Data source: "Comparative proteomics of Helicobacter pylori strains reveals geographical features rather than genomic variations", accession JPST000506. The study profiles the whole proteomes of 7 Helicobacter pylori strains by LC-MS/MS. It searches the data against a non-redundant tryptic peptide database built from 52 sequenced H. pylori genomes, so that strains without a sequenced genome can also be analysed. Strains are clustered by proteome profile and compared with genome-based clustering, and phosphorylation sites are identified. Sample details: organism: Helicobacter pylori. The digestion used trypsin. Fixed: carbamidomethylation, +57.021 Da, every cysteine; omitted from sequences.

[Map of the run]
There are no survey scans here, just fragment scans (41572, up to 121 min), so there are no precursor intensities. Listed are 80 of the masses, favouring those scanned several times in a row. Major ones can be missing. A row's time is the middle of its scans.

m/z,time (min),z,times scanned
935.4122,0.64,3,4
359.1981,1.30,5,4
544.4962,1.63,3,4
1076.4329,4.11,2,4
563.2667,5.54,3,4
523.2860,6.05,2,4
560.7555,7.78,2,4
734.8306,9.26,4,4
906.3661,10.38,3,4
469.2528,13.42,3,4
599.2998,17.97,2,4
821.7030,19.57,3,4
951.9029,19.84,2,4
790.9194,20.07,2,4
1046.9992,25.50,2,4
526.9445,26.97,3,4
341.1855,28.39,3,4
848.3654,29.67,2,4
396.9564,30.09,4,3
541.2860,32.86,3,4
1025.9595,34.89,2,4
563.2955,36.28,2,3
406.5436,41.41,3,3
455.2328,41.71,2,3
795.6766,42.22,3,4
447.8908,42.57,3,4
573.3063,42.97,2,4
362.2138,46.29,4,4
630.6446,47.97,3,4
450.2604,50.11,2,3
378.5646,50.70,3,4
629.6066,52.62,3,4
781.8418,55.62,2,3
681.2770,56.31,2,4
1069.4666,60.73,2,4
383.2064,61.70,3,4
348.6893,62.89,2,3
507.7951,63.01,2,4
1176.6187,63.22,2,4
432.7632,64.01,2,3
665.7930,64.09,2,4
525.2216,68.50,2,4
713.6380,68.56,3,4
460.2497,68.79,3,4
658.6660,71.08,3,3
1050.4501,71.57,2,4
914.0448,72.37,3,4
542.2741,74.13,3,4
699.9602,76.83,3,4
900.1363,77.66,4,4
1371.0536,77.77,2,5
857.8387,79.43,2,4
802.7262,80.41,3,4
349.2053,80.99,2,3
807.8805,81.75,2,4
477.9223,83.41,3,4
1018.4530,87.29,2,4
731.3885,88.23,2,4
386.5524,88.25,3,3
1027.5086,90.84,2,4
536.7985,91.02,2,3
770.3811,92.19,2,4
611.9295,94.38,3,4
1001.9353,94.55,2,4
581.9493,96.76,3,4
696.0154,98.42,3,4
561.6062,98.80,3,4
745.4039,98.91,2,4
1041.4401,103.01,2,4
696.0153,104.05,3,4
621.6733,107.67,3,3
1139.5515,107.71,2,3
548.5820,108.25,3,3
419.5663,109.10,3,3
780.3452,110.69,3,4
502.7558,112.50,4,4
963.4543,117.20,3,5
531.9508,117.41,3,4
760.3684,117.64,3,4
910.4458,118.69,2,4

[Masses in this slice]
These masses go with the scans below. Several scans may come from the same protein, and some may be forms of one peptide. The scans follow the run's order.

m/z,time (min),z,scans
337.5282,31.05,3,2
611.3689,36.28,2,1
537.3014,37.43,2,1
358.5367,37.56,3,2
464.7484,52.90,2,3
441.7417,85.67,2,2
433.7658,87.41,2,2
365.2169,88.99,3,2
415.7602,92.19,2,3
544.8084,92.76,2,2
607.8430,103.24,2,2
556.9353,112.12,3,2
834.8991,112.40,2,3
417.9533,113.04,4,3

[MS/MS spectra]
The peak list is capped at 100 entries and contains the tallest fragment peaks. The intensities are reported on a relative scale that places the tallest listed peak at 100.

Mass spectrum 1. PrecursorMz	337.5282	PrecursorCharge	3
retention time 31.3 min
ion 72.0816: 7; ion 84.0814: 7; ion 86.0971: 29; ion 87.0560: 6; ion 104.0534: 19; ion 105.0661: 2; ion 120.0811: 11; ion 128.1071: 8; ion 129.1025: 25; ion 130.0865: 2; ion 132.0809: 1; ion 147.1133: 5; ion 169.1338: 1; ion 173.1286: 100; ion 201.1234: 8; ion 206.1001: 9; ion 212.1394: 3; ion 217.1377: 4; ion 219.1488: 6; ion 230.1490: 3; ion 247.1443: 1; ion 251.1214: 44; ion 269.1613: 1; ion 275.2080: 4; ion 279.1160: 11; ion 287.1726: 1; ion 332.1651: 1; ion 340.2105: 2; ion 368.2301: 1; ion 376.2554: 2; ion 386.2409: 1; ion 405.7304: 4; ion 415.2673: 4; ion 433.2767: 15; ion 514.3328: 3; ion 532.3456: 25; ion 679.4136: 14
Peak identities:
ion	m/z
y1 +K	147.1133
y2 +K	275.2080
y3 +T	376.2554
y4 +G	433.2767
y5 +V	532.3456
y6 +F	679.4136
y6++	340.2105
y7++ +M	405.7304
b2 +SI	201.1234
b3 +M	332.1651
y1-H2O	129.1025
y1-NH3	130.0865
y4-H2O	415.2673
y5-H2O	514.3328
a2	173.1286
internal TK-H2O	212.1394
internal FV-CO	219.1488
internal TK	230.1490
internal FV	247.1443
internal MF-CO	251.1214
internal GTK-H2O	269.1613
internal MF	279.1160
internal GTK	287.1726
internal VGTK	386.2409
imm(V)	72.0816
imm(K-NH3)	84.0814
imm(L/I)	86.0971
imm(M)	104.0534
imm(F)	120.0811
Best match: SIMFVGTKK (0.99)
Protein: Small ribosomal subunit protein uS2 (rpsB, P56009)

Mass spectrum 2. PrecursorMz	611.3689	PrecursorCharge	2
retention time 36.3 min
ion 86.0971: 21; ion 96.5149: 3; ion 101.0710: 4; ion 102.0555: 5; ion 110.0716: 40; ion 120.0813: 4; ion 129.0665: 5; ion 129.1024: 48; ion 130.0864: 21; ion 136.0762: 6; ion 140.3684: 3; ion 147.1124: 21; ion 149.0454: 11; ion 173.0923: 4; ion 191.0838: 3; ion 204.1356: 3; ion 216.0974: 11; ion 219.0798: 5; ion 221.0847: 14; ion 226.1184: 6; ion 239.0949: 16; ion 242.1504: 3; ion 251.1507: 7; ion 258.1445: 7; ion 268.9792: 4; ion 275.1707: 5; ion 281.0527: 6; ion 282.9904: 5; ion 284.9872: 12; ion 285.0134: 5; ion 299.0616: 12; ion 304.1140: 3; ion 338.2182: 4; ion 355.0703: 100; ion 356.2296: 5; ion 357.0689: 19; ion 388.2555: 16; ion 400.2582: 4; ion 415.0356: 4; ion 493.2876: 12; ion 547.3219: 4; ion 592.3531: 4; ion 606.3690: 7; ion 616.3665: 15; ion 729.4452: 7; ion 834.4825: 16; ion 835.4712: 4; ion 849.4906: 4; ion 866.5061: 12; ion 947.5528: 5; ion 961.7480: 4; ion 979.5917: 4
Peak identities:
ion	m/z
y1 +K	147.1124
y2 +Q	275.1707
y3 +L	388.2555
y5 +ID	616.3665
y6 +I	729.4452
y7 +H	866.5061
y8 +I	979.5917
y9++ +N	547.3219
b3 +KNI	356.2296
b4 +H	493.2876
b5 +I	606.3690
b7 +ID	834.4825
y1-H2O	129.1024
y1-NH3	130.0864
y2-NH3	258.1445
y7-NH3	849.4906
b2-NH3	226.1184
b3-H2O	338.2182
internal LQ	242.1504
internal IH	251.1507
imm(L/I)	86.0971
imm(Q)	101.0710
imm(H)	110.0716
Best match: KNIHIIDLQK (0.99)
Protein: Small ribosomal subunit protein uS2 (rpsB, P56009)

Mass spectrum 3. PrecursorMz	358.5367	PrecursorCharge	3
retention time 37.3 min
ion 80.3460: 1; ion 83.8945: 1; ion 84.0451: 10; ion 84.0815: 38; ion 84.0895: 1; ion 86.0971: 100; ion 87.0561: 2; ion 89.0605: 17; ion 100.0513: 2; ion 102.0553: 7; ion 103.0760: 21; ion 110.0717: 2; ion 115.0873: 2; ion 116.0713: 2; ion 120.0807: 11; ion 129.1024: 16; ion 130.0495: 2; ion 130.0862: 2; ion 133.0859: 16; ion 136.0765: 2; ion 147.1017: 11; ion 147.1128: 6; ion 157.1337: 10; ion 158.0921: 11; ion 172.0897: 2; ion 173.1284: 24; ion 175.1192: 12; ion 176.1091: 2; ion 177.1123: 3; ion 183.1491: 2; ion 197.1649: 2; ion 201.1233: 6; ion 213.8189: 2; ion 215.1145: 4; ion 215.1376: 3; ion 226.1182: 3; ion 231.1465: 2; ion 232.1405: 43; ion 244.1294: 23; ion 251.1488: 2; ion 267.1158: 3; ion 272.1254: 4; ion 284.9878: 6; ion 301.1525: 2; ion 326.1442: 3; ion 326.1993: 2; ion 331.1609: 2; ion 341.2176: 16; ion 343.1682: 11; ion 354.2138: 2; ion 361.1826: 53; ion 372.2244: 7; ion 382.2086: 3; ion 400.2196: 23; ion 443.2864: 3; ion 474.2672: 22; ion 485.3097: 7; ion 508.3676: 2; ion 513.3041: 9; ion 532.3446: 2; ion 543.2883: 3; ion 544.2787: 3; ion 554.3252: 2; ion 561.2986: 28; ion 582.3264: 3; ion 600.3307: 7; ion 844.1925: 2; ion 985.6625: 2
Peak identities:
ion	m/z
y1 +R	175.1192
y2 +G	232.1405
y3 +E	361.1826
y4 +L	474.2672
y5 +S	561.2986
b2 +KD	244.1294
b3 +G	301.1525
b4 +V	400.2196
b5 +L	513.3041
b6 +S	600.3307
y1-NH3	158.0921
y2-NH3	215.1145
y3-H2O++	172.0897
y5-H2O	543.2883
y5-NH3	544.2787
b2-H2O	226.1182
b4-H2O	382.2086
b6-H2O	582.3264
a4	372.2244
a5	485.3097
internal LS-CO	173.1284
internal LS	201.1233
internal DGV	272.1254
imm(E-H2O)	84.0451
imm(K-NH3)	84.0815
imm(L/I)	86.0971
imm(E)	102.0553
Best match: KDGVLSLEGR (0.99)
Protein: Motility protein A (motA, P65410)

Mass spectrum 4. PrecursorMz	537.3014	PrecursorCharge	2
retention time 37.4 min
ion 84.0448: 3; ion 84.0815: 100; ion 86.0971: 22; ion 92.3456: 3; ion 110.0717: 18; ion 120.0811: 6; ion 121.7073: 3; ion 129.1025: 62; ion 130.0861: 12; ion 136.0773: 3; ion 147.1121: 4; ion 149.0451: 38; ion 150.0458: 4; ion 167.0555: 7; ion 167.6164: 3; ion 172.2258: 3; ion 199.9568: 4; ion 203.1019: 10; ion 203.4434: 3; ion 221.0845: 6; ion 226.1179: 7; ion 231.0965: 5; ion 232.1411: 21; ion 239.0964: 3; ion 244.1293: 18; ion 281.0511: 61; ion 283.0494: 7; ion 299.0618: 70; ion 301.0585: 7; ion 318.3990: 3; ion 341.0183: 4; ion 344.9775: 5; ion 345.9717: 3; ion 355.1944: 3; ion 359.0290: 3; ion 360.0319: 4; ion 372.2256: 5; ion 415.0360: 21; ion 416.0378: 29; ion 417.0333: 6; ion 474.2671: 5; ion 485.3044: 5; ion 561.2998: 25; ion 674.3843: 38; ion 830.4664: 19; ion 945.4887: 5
The same neutral mass as scan 3, at another charge and at about the same time. Recurring here: that scan's b2, y2, y4 and y5.
Peak identities:
ion	m/z
y2 +GR	232.1411
y4 +LE	474.2671
y5 +S	561.2998
y6 +L	674.3843
y8 +GV	830.4664
b2 +KD	244.1293
b2-H2O	226.1179
imm(E-H2O)	84.0448
imm(K-NH3)	84.0815
imm(L/I)	86.0971
Best match: KDGVLSLEGR (0.99)
Protein: Motility protein A (motA, P65410)

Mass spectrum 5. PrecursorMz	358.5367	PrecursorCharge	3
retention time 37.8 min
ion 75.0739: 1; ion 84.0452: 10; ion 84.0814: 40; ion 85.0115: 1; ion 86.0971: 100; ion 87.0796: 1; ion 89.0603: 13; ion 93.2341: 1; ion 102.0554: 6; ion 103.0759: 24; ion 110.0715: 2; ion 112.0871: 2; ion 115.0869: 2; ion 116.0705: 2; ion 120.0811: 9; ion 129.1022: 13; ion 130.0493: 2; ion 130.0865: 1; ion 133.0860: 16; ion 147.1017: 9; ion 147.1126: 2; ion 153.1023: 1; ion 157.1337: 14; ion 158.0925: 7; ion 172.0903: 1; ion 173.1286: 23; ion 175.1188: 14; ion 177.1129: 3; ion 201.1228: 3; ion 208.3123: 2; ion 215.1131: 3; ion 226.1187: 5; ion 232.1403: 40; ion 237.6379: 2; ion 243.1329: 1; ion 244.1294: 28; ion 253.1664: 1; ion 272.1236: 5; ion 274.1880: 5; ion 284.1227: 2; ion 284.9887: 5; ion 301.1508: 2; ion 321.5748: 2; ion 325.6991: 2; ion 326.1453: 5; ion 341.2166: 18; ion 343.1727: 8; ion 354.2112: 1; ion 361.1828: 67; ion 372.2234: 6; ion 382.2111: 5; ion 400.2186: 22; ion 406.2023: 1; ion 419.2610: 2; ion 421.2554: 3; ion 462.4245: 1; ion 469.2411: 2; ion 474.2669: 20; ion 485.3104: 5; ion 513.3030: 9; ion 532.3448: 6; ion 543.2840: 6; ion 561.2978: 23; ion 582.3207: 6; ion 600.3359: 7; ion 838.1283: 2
The same precursor as scan 3. Shared peaks include scan 3's b4, b5, b6, y1, y2, y3, y4 and y5.
Peak identities:
ion	m/z
y1 +R	175.1188
y2 +G	232.1403
y3 +E	361.1828
y4 +L	474.2669
y4++	237.6379
y5 +S	561.2978
b2 +KD	244.1294
b3 +G	301.1508
b4 +V	400.2186
b5 +L	513.3030
b6 +S	600.3359
y1-NH3	158.0925
y2-NH3	215.1131
y3-H2O	343.1727
y3-H2O++	172.0903
y5-H2O	543.2840
b2-H2O	226.1187
b3-NH3	284.1227
b4-H2O	382.2111
b6-H2O	582.3207
a4	372.2234
a5	485.3104
internal LS-CO	173.1286
internal LS	201.1228
internal LE	243.1329
internal DGV	272.1236
imm(E-H2O)	84.0452
imm(K-NH3)	84.0814
imm(L/I)	86.0971
imm(E)	102.0554
imm(R-NH3)	112.0871
Best match: KDGVLSLEGR (0.99)
Protein: Motility protein A (motA, P65410)

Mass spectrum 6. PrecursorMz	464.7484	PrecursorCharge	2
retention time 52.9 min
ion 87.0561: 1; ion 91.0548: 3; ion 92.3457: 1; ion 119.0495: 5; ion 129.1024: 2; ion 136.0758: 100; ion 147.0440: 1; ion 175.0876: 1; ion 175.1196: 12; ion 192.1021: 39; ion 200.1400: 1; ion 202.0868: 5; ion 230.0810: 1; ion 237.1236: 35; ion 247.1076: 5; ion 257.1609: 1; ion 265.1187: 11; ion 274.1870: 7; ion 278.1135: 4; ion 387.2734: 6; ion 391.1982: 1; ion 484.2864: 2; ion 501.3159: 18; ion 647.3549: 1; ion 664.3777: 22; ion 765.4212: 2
Peak identities:
ion	m/z
y1 +R	175.1196
y2 +V	274.1870
y3 +I	387.2734
y4 +N	501.3159
y5 +Y	664.3777
y6 +T	765.4212
b2 +YT	265.1187
y2-NH3	257.1609
y4-NH3	484.2864
y5-NH3	647.3549
b2-H2O	247.1076
a2	237.1236
internal YN	278.1135
internal YNI	391.1982
imm(N)	87.0561
imm(Y)	136.0758
Best match: YTYNIVR (0.99)
Protein: Small ribosomal subunit protein uS2 (rpsB, P56009)

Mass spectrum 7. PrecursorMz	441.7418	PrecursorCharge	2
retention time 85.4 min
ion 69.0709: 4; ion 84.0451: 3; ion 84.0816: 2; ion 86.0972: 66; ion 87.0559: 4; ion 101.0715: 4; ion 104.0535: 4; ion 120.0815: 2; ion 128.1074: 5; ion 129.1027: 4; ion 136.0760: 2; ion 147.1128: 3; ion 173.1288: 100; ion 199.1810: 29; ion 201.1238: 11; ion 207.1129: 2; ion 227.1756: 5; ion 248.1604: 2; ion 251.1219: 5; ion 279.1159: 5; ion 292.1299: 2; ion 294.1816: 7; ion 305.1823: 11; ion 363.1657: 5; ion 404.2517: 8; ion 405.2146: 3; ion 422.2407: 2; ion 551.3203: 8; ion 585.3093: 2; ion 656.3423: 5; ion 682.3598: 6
Compared with scan 1, this peptide measures about 128.09 Da lighter. Recurring here: that scan's b2 and y1. Shifted by that mass: scan 1's y3 to 248.1604 (y2 here), y4 to 305.1823 (y3 here), y5 to 404.2517 (y4 here), y6 to 551.3203 (y5 here).
Peak identities:
ion	m/z
y1 +K	147.1128
y2 +T	248.1604
y3 +G	305.1823
y4 +V	404.2517
y5 +F	551.3203
y6 +M	682.3598
b2 +SI	201.1238
y1-H2O	129.1027
a2	173.1288
internal MF-CO	251.1219
internal MF	279.1159
internal FVGT	405.2146
imm(K-NH3)	84.0816
imm(L/I)	86.0972
imm(M)	104.0535
imm(F)	120.0815
Best match: SIMFVGTK (0.99)
Protein: Small ribosomal subunit protein uS2 (rpsB, P56009)

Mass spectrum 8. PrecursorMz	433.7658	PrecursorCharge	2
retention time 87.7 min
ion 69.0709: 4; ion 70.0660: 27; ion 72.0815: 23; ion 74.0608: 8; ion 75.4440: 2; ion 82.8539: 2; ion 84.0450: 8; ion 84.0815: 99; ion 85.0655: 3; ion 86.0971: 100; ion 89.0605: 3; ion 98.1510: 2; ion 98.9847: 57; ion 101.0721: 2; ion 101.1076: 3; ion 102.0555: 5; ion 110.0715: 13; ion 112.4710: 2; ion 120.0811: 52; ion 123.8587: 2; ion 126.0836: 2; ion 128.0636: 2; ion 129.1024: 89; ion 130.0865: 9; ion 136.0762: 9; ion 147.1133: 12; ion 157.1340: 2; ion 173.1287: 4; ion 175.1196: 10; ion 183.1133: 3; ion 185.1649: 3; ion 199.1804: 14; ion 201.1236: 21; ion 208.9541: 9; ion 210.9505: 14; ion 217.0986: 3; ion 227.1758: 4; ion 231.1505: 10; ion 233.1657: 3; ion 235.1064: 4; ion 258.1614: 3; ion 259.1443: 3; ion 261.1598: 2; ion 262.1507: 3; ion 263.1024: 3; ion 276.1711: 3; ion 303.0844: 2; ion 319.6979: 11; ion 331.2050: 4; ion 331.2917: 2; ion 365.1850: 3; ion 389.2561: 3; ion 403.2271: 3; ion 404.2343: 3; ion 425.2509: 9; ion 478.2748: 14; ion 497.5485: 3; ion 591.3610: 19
Peak identities:
ion	m/z
y1 +R	175.1196
y3 +GV	331.2050
y4 +F	478.2748
y5 +I	591.3610
b2 +KF	276.1711
b3 +I	389.2561
b2-H2O	258.1614
b2-NH3	259.1443
a1	101.1076
precursor-NH3++	425.2509
imm(V)	72.0815
imm(K-NH3)	84.0815
imm(L/I)	86.0971
imm(F)	120.0811
Best match: KFIFGVR (0.90)
Protein: Small ribosomal subunit protein uS2 (rpsB, P56009)

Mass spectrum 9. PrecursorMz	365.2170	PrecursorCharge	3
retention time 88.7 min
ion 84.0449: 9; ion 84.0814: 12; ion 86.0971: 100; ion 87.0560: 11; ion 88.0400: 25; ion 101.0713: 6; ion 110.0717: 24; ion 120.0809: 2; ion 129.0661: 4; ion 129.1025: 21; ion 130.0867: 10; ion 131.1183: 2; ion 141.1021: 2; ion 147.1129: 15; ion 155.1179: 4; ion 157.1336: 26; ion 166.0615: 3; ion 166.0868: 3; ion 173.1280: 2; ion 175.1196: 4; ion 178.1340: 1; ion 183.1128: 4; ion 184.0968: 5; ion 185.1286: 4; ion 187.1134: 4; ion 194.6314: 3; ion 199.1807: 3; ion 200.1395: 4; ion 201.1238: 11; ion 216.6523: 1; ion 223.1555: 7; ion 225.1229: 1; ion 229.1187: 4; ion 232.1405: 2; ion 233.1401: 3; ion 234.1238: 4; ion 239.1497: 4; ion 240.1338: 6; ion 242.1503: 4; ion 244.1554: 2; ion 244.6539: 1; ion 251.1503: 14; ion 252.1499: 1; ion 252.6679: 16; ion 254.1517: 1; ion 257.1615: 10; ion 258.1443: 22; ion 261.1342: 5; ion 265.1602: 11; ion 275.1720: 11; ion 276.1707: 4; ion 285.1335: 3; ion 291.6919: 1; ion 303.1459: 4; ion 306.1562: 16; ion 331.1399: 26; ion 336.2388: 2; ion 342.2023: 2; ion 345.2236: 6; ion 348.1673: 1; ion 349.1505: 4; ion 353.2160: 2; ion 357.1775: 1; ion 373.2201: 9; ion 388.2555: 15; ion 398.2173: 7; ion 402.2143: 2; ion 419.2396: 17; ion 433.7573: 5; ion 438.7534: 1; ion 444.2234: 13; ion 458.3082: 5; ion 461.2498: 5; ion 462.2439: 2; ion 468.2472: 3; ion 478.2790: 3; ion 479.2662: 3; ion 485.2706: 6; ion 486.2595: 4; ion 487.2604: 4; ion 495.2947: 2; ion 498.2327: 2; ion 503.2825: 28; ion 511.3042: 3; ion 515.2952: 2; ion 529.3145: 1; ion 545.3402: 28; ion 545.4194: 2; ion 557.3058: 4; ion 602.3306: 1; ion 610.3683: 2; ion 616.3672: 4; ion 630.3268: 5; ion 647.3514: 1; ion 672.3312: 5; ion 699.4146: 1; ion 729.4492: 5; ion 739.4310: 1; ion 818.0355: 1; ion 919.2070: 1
Compared with scan 2, this peptide measures about 128.09 Da lighter. Shared peaks include that scan's y1, y2, y3, y5 and y6. Shifted by that mass: that scan's b5 to 478.2790 (b4 here).
Peak identities:
ion	m/z
y1 +K	147.1129
y2 +Q	275.1720
y3 +L	388.2555
y3++	194.6314
y4 +D	503.2825
y5 +I	616.3672
y6 +I	729.4492
y7++ +H	433.7573
b4	478.2790
y1-H2O	129.1025
y1-NH3	130.0867
y2-H2O	257.1615
y2-NH3	258.1443
y4-H2O	485.2706
y4-NH3	486.2595
b3-NH3	348.1673
b4-NH3	461.2498
a1	87.0560
a2	200.1395
internal IID	342.2023
internal DLQ	357.1775
imm(Q-NH3)	84.0449
imm(K-NH3)	84.0814
imm(L/I)	86.0971
imm(D)	88.0400
imm(Q)	101.0713
imm(H)	110.0717
Best match: NIHIIDLQK (0.99)
Protein: Small ribosomal subunit protein uS2 (rpsB, P56009)
Further peaks fit a co-eluting peptide: LFHLVNPTR [z=3] - y1 175.1196, y3 373.2201, b3 398.2173, y4 487.2604, b4 511.3042, b5 610.3683, y6 699.4146

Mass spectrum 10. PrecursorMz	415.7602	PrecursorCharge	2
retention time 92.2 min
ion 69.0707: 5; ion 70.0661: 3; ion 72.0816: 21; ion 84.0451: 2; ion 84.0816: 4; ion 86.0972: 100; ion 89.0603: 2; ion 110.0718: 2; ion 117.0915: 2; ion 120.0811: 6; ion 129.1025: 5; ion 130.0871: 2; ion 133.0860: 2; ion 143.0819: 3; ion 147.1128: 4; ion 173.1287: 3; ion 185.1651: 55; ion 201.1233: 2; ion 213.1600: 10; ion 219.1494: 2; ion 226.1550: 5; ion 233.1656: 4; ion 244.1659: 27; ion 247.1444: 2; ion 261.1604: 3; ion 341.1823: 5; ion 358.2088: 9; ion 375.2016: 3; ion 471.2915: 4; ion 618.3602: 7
Peak identities:
ion	m/z
y1 +K	147.1128
y2 +P	244.1659
y3 +N	358.2088
y4 +L	471.2915
y5 +F	618.3602
b2 +IV	213.1600
y1-H2O	129.1025
y1-NH3	130.0871
y2-H2O	226.1550
y3-NH3	341.1823
a2	185.1651
internal VF-CO	219.1494
internal FL-CO	233.1656
internal VF	247.1444
internal FL	261.1604
internal FLN	375.2016
imm(P)	70.0661
imm(V)	72.0816
imm(K-NH3)	84.0816
imm(L/I)	86.0972
imm(F)	120.0811
Best match: IVFLNPK (0.99)
Protein: Motility protein A (motA, P65410)

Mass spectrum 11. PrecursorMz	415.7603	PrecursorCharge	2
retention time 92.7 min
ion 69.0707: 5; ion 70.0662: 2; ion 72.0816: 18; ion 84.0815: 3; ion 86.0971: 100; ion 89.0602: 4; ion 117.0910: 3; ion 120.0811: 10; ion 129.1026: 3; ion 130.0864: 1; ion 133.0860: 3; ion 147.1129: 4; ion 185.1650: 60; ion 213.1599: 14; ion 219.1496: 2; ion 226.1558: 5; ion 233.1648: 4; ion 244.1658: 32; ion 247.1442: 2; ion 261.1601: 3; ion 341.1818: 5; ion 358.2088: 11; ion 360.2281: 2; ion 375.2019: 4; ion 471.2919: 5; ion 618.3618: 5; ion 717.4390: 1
The same precursor as scan 10. Recurring here: that scan's b2, y1, y2, y3, y4 and y5.
Peak identities:
ion	m/z
y1 +K	147.1129
y2 +P	244.1658
y3 +N	358.2088
y4 +L	471.2919
y5 +F	618.3618
b2 +IV	213.1599
b3 +F	360.2281
y1-H2O	129.1026
y1-NH3	130.0864
y2-H2O	226.1558
y3-NH3	341.1818
a2	185.1650
internal VF-CO	219.1496
internal FL-CO	233.1648
internal VF	247.1442
internal FL	261.1601
internal FLN	375.2019
imm(P)	70.0662
imm(V)	72.0816
imm(K-NH3)	84.0815
imm(L/I)	86.0971
imm(F)	120.0811
Best match: IVFLNPK (0.99)
Protein: Motility protein A (motA, P65410)

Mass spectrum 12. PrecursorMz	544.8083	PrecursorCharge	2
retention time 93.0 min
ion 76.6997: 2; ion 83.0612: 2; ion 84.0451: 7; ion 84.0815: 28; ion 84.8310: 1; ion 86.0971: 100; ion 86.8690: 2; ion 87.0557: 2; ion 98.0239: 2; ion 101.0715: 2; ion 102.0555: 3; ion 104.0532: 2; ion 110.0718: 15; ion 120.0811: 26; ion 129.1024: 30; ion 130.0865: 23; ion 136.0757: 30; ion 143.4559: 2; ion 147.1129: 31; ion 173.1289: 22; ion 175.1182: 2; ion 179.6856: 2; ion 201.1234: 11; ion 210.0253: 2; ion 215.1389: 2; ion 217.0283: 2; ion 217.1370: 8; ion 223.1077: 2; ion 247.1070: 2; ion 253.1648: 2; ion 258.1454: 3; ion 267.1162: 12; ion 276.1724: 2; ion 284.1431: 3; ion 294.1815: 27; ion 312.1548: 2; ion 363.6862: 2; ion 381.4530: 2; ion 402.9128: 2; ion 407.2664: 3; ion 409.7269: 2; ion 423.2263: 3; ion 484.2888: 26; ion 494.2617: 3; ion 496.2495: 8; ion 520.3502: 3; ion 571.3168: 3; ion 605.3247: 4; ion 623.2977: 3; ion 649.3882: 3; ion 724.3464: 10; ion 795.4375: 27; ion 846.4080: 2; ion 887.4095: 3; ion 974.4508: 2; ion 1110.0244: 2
Peak identities:
ion	m/z
y1 +K	147.1129
y2 +F	294.1815
y3 +L	407.2664
y4 +L	520.3502
b7	795.4375
y1-H2O	129.1024
y1-NH3	130.0865
y2-H2O	276.1724
imm(K-NH3)	84.0815
imm(L/I)	86.0971
imm(H)	110.0718
imm(F)	120.0811
Best match: KDTSHLLFK (0.60); else another sequence or form (0.40)
Protein: ATP-binding protein (BB432_04445, A0AAX0RHV9), if the peptide is right

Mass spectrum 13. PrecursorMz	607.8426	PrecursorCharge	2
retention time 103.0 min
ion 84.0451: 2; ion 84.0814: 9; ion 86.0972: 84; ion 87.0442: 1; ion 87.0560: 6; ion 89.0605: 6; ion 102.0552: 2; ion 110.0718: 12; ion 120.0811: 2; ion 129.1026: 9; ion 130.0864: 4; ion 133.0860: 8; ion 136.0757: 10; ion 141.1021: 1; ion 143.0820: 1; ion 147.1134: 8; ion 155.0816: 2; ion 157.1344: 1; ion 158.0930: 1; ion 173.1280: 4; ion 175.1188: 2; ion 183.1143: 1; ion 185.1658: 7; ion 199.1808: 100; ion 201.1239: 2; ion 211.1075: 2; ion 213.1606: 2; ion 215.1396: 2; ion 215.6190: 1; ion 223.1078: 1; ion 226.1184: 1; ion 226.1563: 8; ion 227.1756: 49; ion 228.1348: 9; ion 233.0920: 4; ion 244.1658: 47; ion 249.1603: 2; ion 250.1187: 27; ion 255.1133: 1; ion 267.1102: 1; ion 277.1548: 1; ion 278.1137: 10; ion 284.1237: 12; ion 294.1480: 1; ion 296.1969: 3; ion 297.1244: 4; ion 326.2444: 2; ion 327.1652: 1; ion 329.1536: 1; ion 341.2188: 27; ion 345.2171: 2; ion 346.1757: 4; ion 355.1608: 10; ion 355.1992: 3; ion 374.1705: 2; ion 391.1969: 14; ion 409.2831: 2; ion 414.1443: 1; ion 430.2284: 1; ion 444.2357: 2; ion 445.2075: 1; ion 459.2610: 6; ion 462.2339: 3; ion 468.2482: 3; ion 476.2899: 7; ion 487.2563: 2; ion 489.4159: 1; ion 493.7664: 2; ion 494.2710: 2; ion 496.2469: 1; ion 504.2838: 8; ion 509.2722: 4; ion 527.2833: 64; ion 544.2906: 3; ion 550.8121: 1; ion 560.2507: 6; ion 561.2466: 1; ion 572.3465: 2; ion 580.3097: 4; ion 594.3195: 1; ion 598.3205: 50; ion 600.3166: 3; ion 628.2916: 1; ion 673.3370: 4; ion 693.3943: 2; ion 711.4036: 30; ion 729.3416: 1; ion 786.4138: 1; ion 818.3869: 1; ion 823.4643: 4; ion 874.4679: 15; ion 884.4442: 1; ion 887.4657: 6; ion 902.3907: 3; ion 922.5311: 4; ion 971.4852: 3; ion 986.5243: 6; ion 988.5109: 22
Peak identities:
ion	m/z
y1 +K	147.1134
y2 +P	244.1658
y4 +GE	430.2284
y5 +P	527.2833
y6 +A	598.3205
y7 +I	711.4036
y8 +Y	874.4679
y9 +N	988.5109
b2 +LL	227.1756
b3 +N	341.2188
b4 +Y	504.2838
y1-H2O	129.1026
y1-NH3	130.0864
y2-H2O	226.1563
y3-H2O	355.1992
y5-H2O	509.2722
y6-H2O	580.3097
y7-H2O	693.3943
y9-NH3	971.4852
b4-NH3	487.2563
a2	199.1808
a4	476.2899
internal PG	155.0816
internal APG	226.1184
internal LN	228.1348
internal YI-CO	249.1603
internal NY-CO	250.1187
internal YI	277.1548
internal NY	278.1137
internal PGE	284.1237
internal APGE	355.1608
internal LNY	391.1969
internal NYIA	462.2339
imm(E-H2O)	84.0451
imm(K-NH3)	84.0814
imm(L/I)	86.0972
imm(N)	87.0560
imm(E)	102.0552
imm(Y)	136.0757
Best match: LLNYIAPGEPK (0.99)
Protein: Motility protein A (motA, P65410)
Further peaks fit a co-eluting peptide: ILVTLLHEM[Oxidation]K [z=2] - y2 294.1480, b3 326.2444, y4 560.2507, y5 673.3370, y6 786.4138, y7 887.4657

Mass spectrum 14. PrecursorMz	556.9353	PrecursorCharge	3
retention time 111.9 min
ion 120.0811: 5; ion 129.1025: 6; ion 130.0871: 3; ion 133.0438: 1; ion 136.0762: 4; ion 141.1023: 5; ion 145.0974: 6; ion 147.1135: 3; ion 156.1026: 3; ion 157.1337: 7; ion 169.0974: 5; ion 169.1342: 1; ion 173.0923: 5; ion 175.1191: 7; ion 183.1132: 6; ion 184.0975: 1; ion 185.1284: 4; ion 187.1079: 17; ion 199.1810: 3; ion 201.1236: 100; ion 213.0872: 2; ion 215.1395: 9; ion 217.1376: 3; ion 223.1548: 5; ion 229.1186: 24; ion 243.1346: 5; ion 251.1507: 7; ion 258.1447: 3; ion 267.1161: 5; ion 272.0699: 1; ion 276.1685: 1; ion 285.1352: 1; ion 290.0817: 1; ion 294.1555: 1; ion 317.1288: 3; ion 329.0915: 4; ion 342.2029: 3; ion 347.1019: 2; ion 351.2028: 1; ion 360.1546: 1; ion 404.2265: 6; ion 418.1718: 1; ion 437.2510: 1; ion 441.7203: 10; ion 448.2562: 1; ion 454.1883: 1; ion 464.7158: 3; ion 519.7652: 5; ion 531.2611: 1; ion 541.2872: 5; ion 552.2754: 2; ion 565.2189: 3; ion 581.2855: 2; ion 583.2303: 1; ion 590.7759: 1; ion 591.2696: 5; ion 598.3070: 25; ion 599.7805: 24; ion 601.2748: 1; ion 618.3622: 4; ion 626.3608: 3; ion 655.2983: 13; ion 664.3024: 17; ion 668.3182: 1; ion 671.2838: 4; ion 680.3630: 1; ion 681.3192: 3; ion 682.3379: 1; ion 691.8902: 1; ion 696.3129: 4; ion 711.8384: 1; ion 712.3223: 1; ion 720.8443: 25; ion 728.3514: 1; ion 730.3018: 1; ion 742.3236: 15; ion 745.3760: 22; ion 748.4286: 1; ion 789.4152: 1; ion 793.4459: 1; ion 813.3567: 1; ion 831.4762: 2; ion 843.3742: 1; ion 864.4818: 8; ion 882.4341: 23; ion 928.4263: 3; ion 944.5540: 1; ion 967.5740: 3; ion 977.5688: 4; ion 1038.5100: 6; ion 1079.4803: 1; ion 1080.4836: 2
Peak identities:
ion	m/z
y1 +R	175.1191
y2 +T	276.1685
y3 +Q	404.2265
y4 +H	541.2872
y5 +G	598.3070
y6 +F	745.3760
y7 +H	882.4341
y7++	441.7203
y9++ +GV	519.7652
y10++ +C	599.7805
y11++ +E	664.3024
y12++ +L	720.8443
b2 +DL	229.1186
b3 +L	342.2029
y5-NH3	581.2855
y6-NH3	728.3514
y10-H2O++	590.7759
y10-NH3++	591.2696
y11-H2O++	655.2983
y12-H2O++	711.8384
a2	201.1236
internal LE-CO	215.1395
internal LE	243.1346
internal EC-H2O	272.0699
internal HF	285.1352
internal EC	290.0817
internal GVH	294.1555
internal CGV	317.1288
internal ECG-H2O	329.0915
internal ECG	347.1019
internal CGVH	454.1883
imm(F)	120.0811
imm(C(cam))	133.0438
Best match: DLLECGVHFGHQTR (0.99)
Protein: Small ribosomal subunit protein uS2 (rpsB, P56009)

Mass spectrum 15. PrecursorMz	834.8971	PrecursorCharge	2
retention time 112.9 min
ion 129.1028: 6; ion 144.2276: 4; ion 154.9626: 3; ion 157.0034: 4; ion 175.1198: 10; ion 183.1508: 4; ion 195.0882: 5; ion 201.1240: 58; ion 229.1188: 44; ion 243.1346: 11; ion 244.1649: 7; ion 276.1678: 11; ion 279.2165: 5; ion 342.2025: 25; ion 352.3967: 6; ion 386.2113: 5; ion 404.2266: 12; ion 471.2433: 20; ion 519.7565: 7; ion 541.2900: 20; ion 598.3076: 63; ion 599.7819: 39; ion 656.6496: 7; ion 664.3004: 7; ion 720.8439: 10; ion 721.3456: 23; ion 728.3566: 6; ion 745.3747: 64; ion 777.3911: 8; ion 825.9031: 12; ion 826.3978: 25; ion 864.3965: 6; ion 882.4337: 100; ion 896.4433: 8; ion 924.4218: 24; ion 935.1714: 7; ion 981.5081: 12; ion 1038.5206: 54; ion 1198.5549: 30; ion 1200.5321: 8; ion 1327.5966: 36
The same neutral mass as scan 14, in a different charge state. Recurring here: that scan's y4, y5, y6, y7, y9++, y10++, y11++ and y12++.
Peak identities:
ion	m/z
y1 +R	175.1198
y2 +T	276.1678
y3 +Q	404.2266
y4 +H	541.2900
y5 +G	598.3076
y6 +F	745.3747
y7 +H	882.4337
y8 +V	981.5081
y9 +G	1038.5206
y9++	519.7565
y10 +C	1198.5549
y10++	599.7819
y11 +E	1327.5966
y11++	664.3004
y12++ +L	720.8439
y13++ +L	777.3911
b2 +DL	229.1188
b3 +L	342.2025
b4 +E	471.2433
b8	924.4218
y3-H2O	386.2113
y6-NH3	728.3566
a2	201.1240
precursor-H2O++	825.9031
precursor-NH3++	826.3978
internal GH	195.0882
internal LE	243.1346
Best match: DLLECGVHFGHQTR (0.99)
Protein: Small ribosomal subunit protein uS2 (rpsB, P56009)

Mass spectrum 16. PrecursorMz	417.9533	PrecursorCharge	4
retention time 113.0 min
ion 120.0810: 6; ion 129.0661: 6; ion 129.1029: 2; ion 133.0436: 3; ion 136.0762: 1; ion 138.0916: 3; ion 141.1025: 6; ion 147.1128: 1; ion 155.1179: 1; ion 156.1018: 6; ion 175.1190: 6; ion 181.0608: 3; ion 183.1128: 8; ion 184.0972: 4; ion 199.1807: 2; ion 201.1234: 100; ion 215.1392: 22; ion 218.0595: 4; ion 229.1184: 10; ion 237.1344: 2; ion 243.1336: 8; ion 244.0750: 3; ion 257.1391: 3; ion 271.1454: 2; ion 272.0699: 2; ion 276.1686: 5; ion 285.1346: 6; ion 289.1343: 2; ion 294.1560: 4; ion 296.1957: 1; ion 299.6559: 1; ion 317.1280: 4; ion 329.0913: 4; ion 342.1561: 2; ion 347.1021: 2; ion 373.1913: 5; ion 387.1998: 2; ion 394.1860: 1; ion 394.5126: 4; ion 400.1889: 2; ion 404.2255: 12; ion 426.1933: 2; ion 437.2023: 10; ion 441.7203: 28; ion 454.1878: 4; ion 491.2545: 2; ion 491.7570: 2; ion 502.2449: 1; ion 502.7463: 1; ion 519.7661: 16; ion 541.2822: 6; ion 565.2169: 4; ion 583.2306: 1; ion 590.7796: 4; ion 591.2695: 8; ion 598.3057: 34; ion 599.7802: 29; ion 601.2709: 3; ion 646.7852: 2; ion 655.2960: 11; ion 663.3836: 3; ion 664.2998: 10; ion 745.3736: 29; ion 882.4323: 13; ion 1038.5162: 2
The same neutral mass as scan 14, in a different charge state. Recurring here: that scan's y4, y5, y6, y7, y7++, y9++, y10++ and y11++.
Peak identities:
ion	m/z
y1 +R	175.1190
y2 +T	276.1686
y3 +Q	404.2255
y4 +H	541.2822
y4++	271.1454
y5 +G	598.3057
y5++	299.6559
y6 +F	745.3736
y6++	373.1913
y7 +H	882.4323
y7++	441.7203
y8++ +V	491.2545
y9 +G	1038.5162
y9++	519.7661
y10++ +C	599.7802
y10+++	400.1889
y11++ +E	664.2998
b2 +DL	229.1184
y3-NH3	387.1998
y10-H2O++	590.7796
y10-NH3++	591.2695
y11-H2O++	655.2960
a2	201.1234
internal LE-CO	215.1392
internal CG	218.0595
internal VH	237.1344
internal LE	243.1336
internal HF-CO	257.1391
internal HF	285.1346
internal GVH	294.1560
internal CGV	317.1280
internal ECG-H2O	329.0913
internal HFG	342.1561
internal ECG	347.1021
internal CGVH	454.1878
imm(F)	120.0810
imm(C(cam))	133.0436
y8++ iso1	491.7570
Best match: DLLECGVHFGHQTR (0.99)
Protein: Small ribosomal subunit protein uS2 (rpsB, P56009)

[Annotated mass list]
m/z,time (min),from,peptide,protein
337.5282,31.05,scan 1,SIMFVGTKK,rpsB
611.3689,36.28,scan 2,KNIHIIDLQK,rpsB
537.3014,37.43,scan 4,KDGVLSLEGR,motA
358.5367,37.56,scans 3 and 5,KDGVLSLEGR,motA
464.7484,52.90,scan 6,YTYNIVR,rpsB
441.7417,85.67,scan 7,SIMFVGTK,rpsB
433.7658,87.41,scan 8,KFIFGVR,rpsB
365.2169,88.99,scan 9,NIHIIDLQK,rpsB
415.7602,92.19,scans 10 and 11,IVFLNPK,motA
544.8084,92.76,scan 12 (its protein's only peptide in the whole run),KDTSHLLFK (uncertain),"ATP-binding protein (A0AAX0RHV9), if the peptide is right (rests on one peptide)"
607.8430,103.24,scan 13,LLNYIAPGEPK,motA
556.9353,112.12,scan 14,DLLECGVHFGHQTR,rpsB
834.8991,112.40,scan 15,DLLECGVHFGHQTR,rpsB
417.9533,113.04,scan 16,DLLECGVHFGHQTR,rpsB

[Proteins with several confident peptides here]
- Scans 1, 2, 6, 7, 8, 9, 14, 15 and 16: 7 peptides of Small ribosomal subunit protein uS2 (rpsB, P56009). These scans cover residues 6-19, 27-43, 50-56 and 64-72 of its 264 residues.
- Scans 3, 4, 5, 10, 11 and 13: 3 peptides of Motility protein A (motA, P65410). These scans cover residues 65-71, 90-99 and 241-251 of its 257 residues.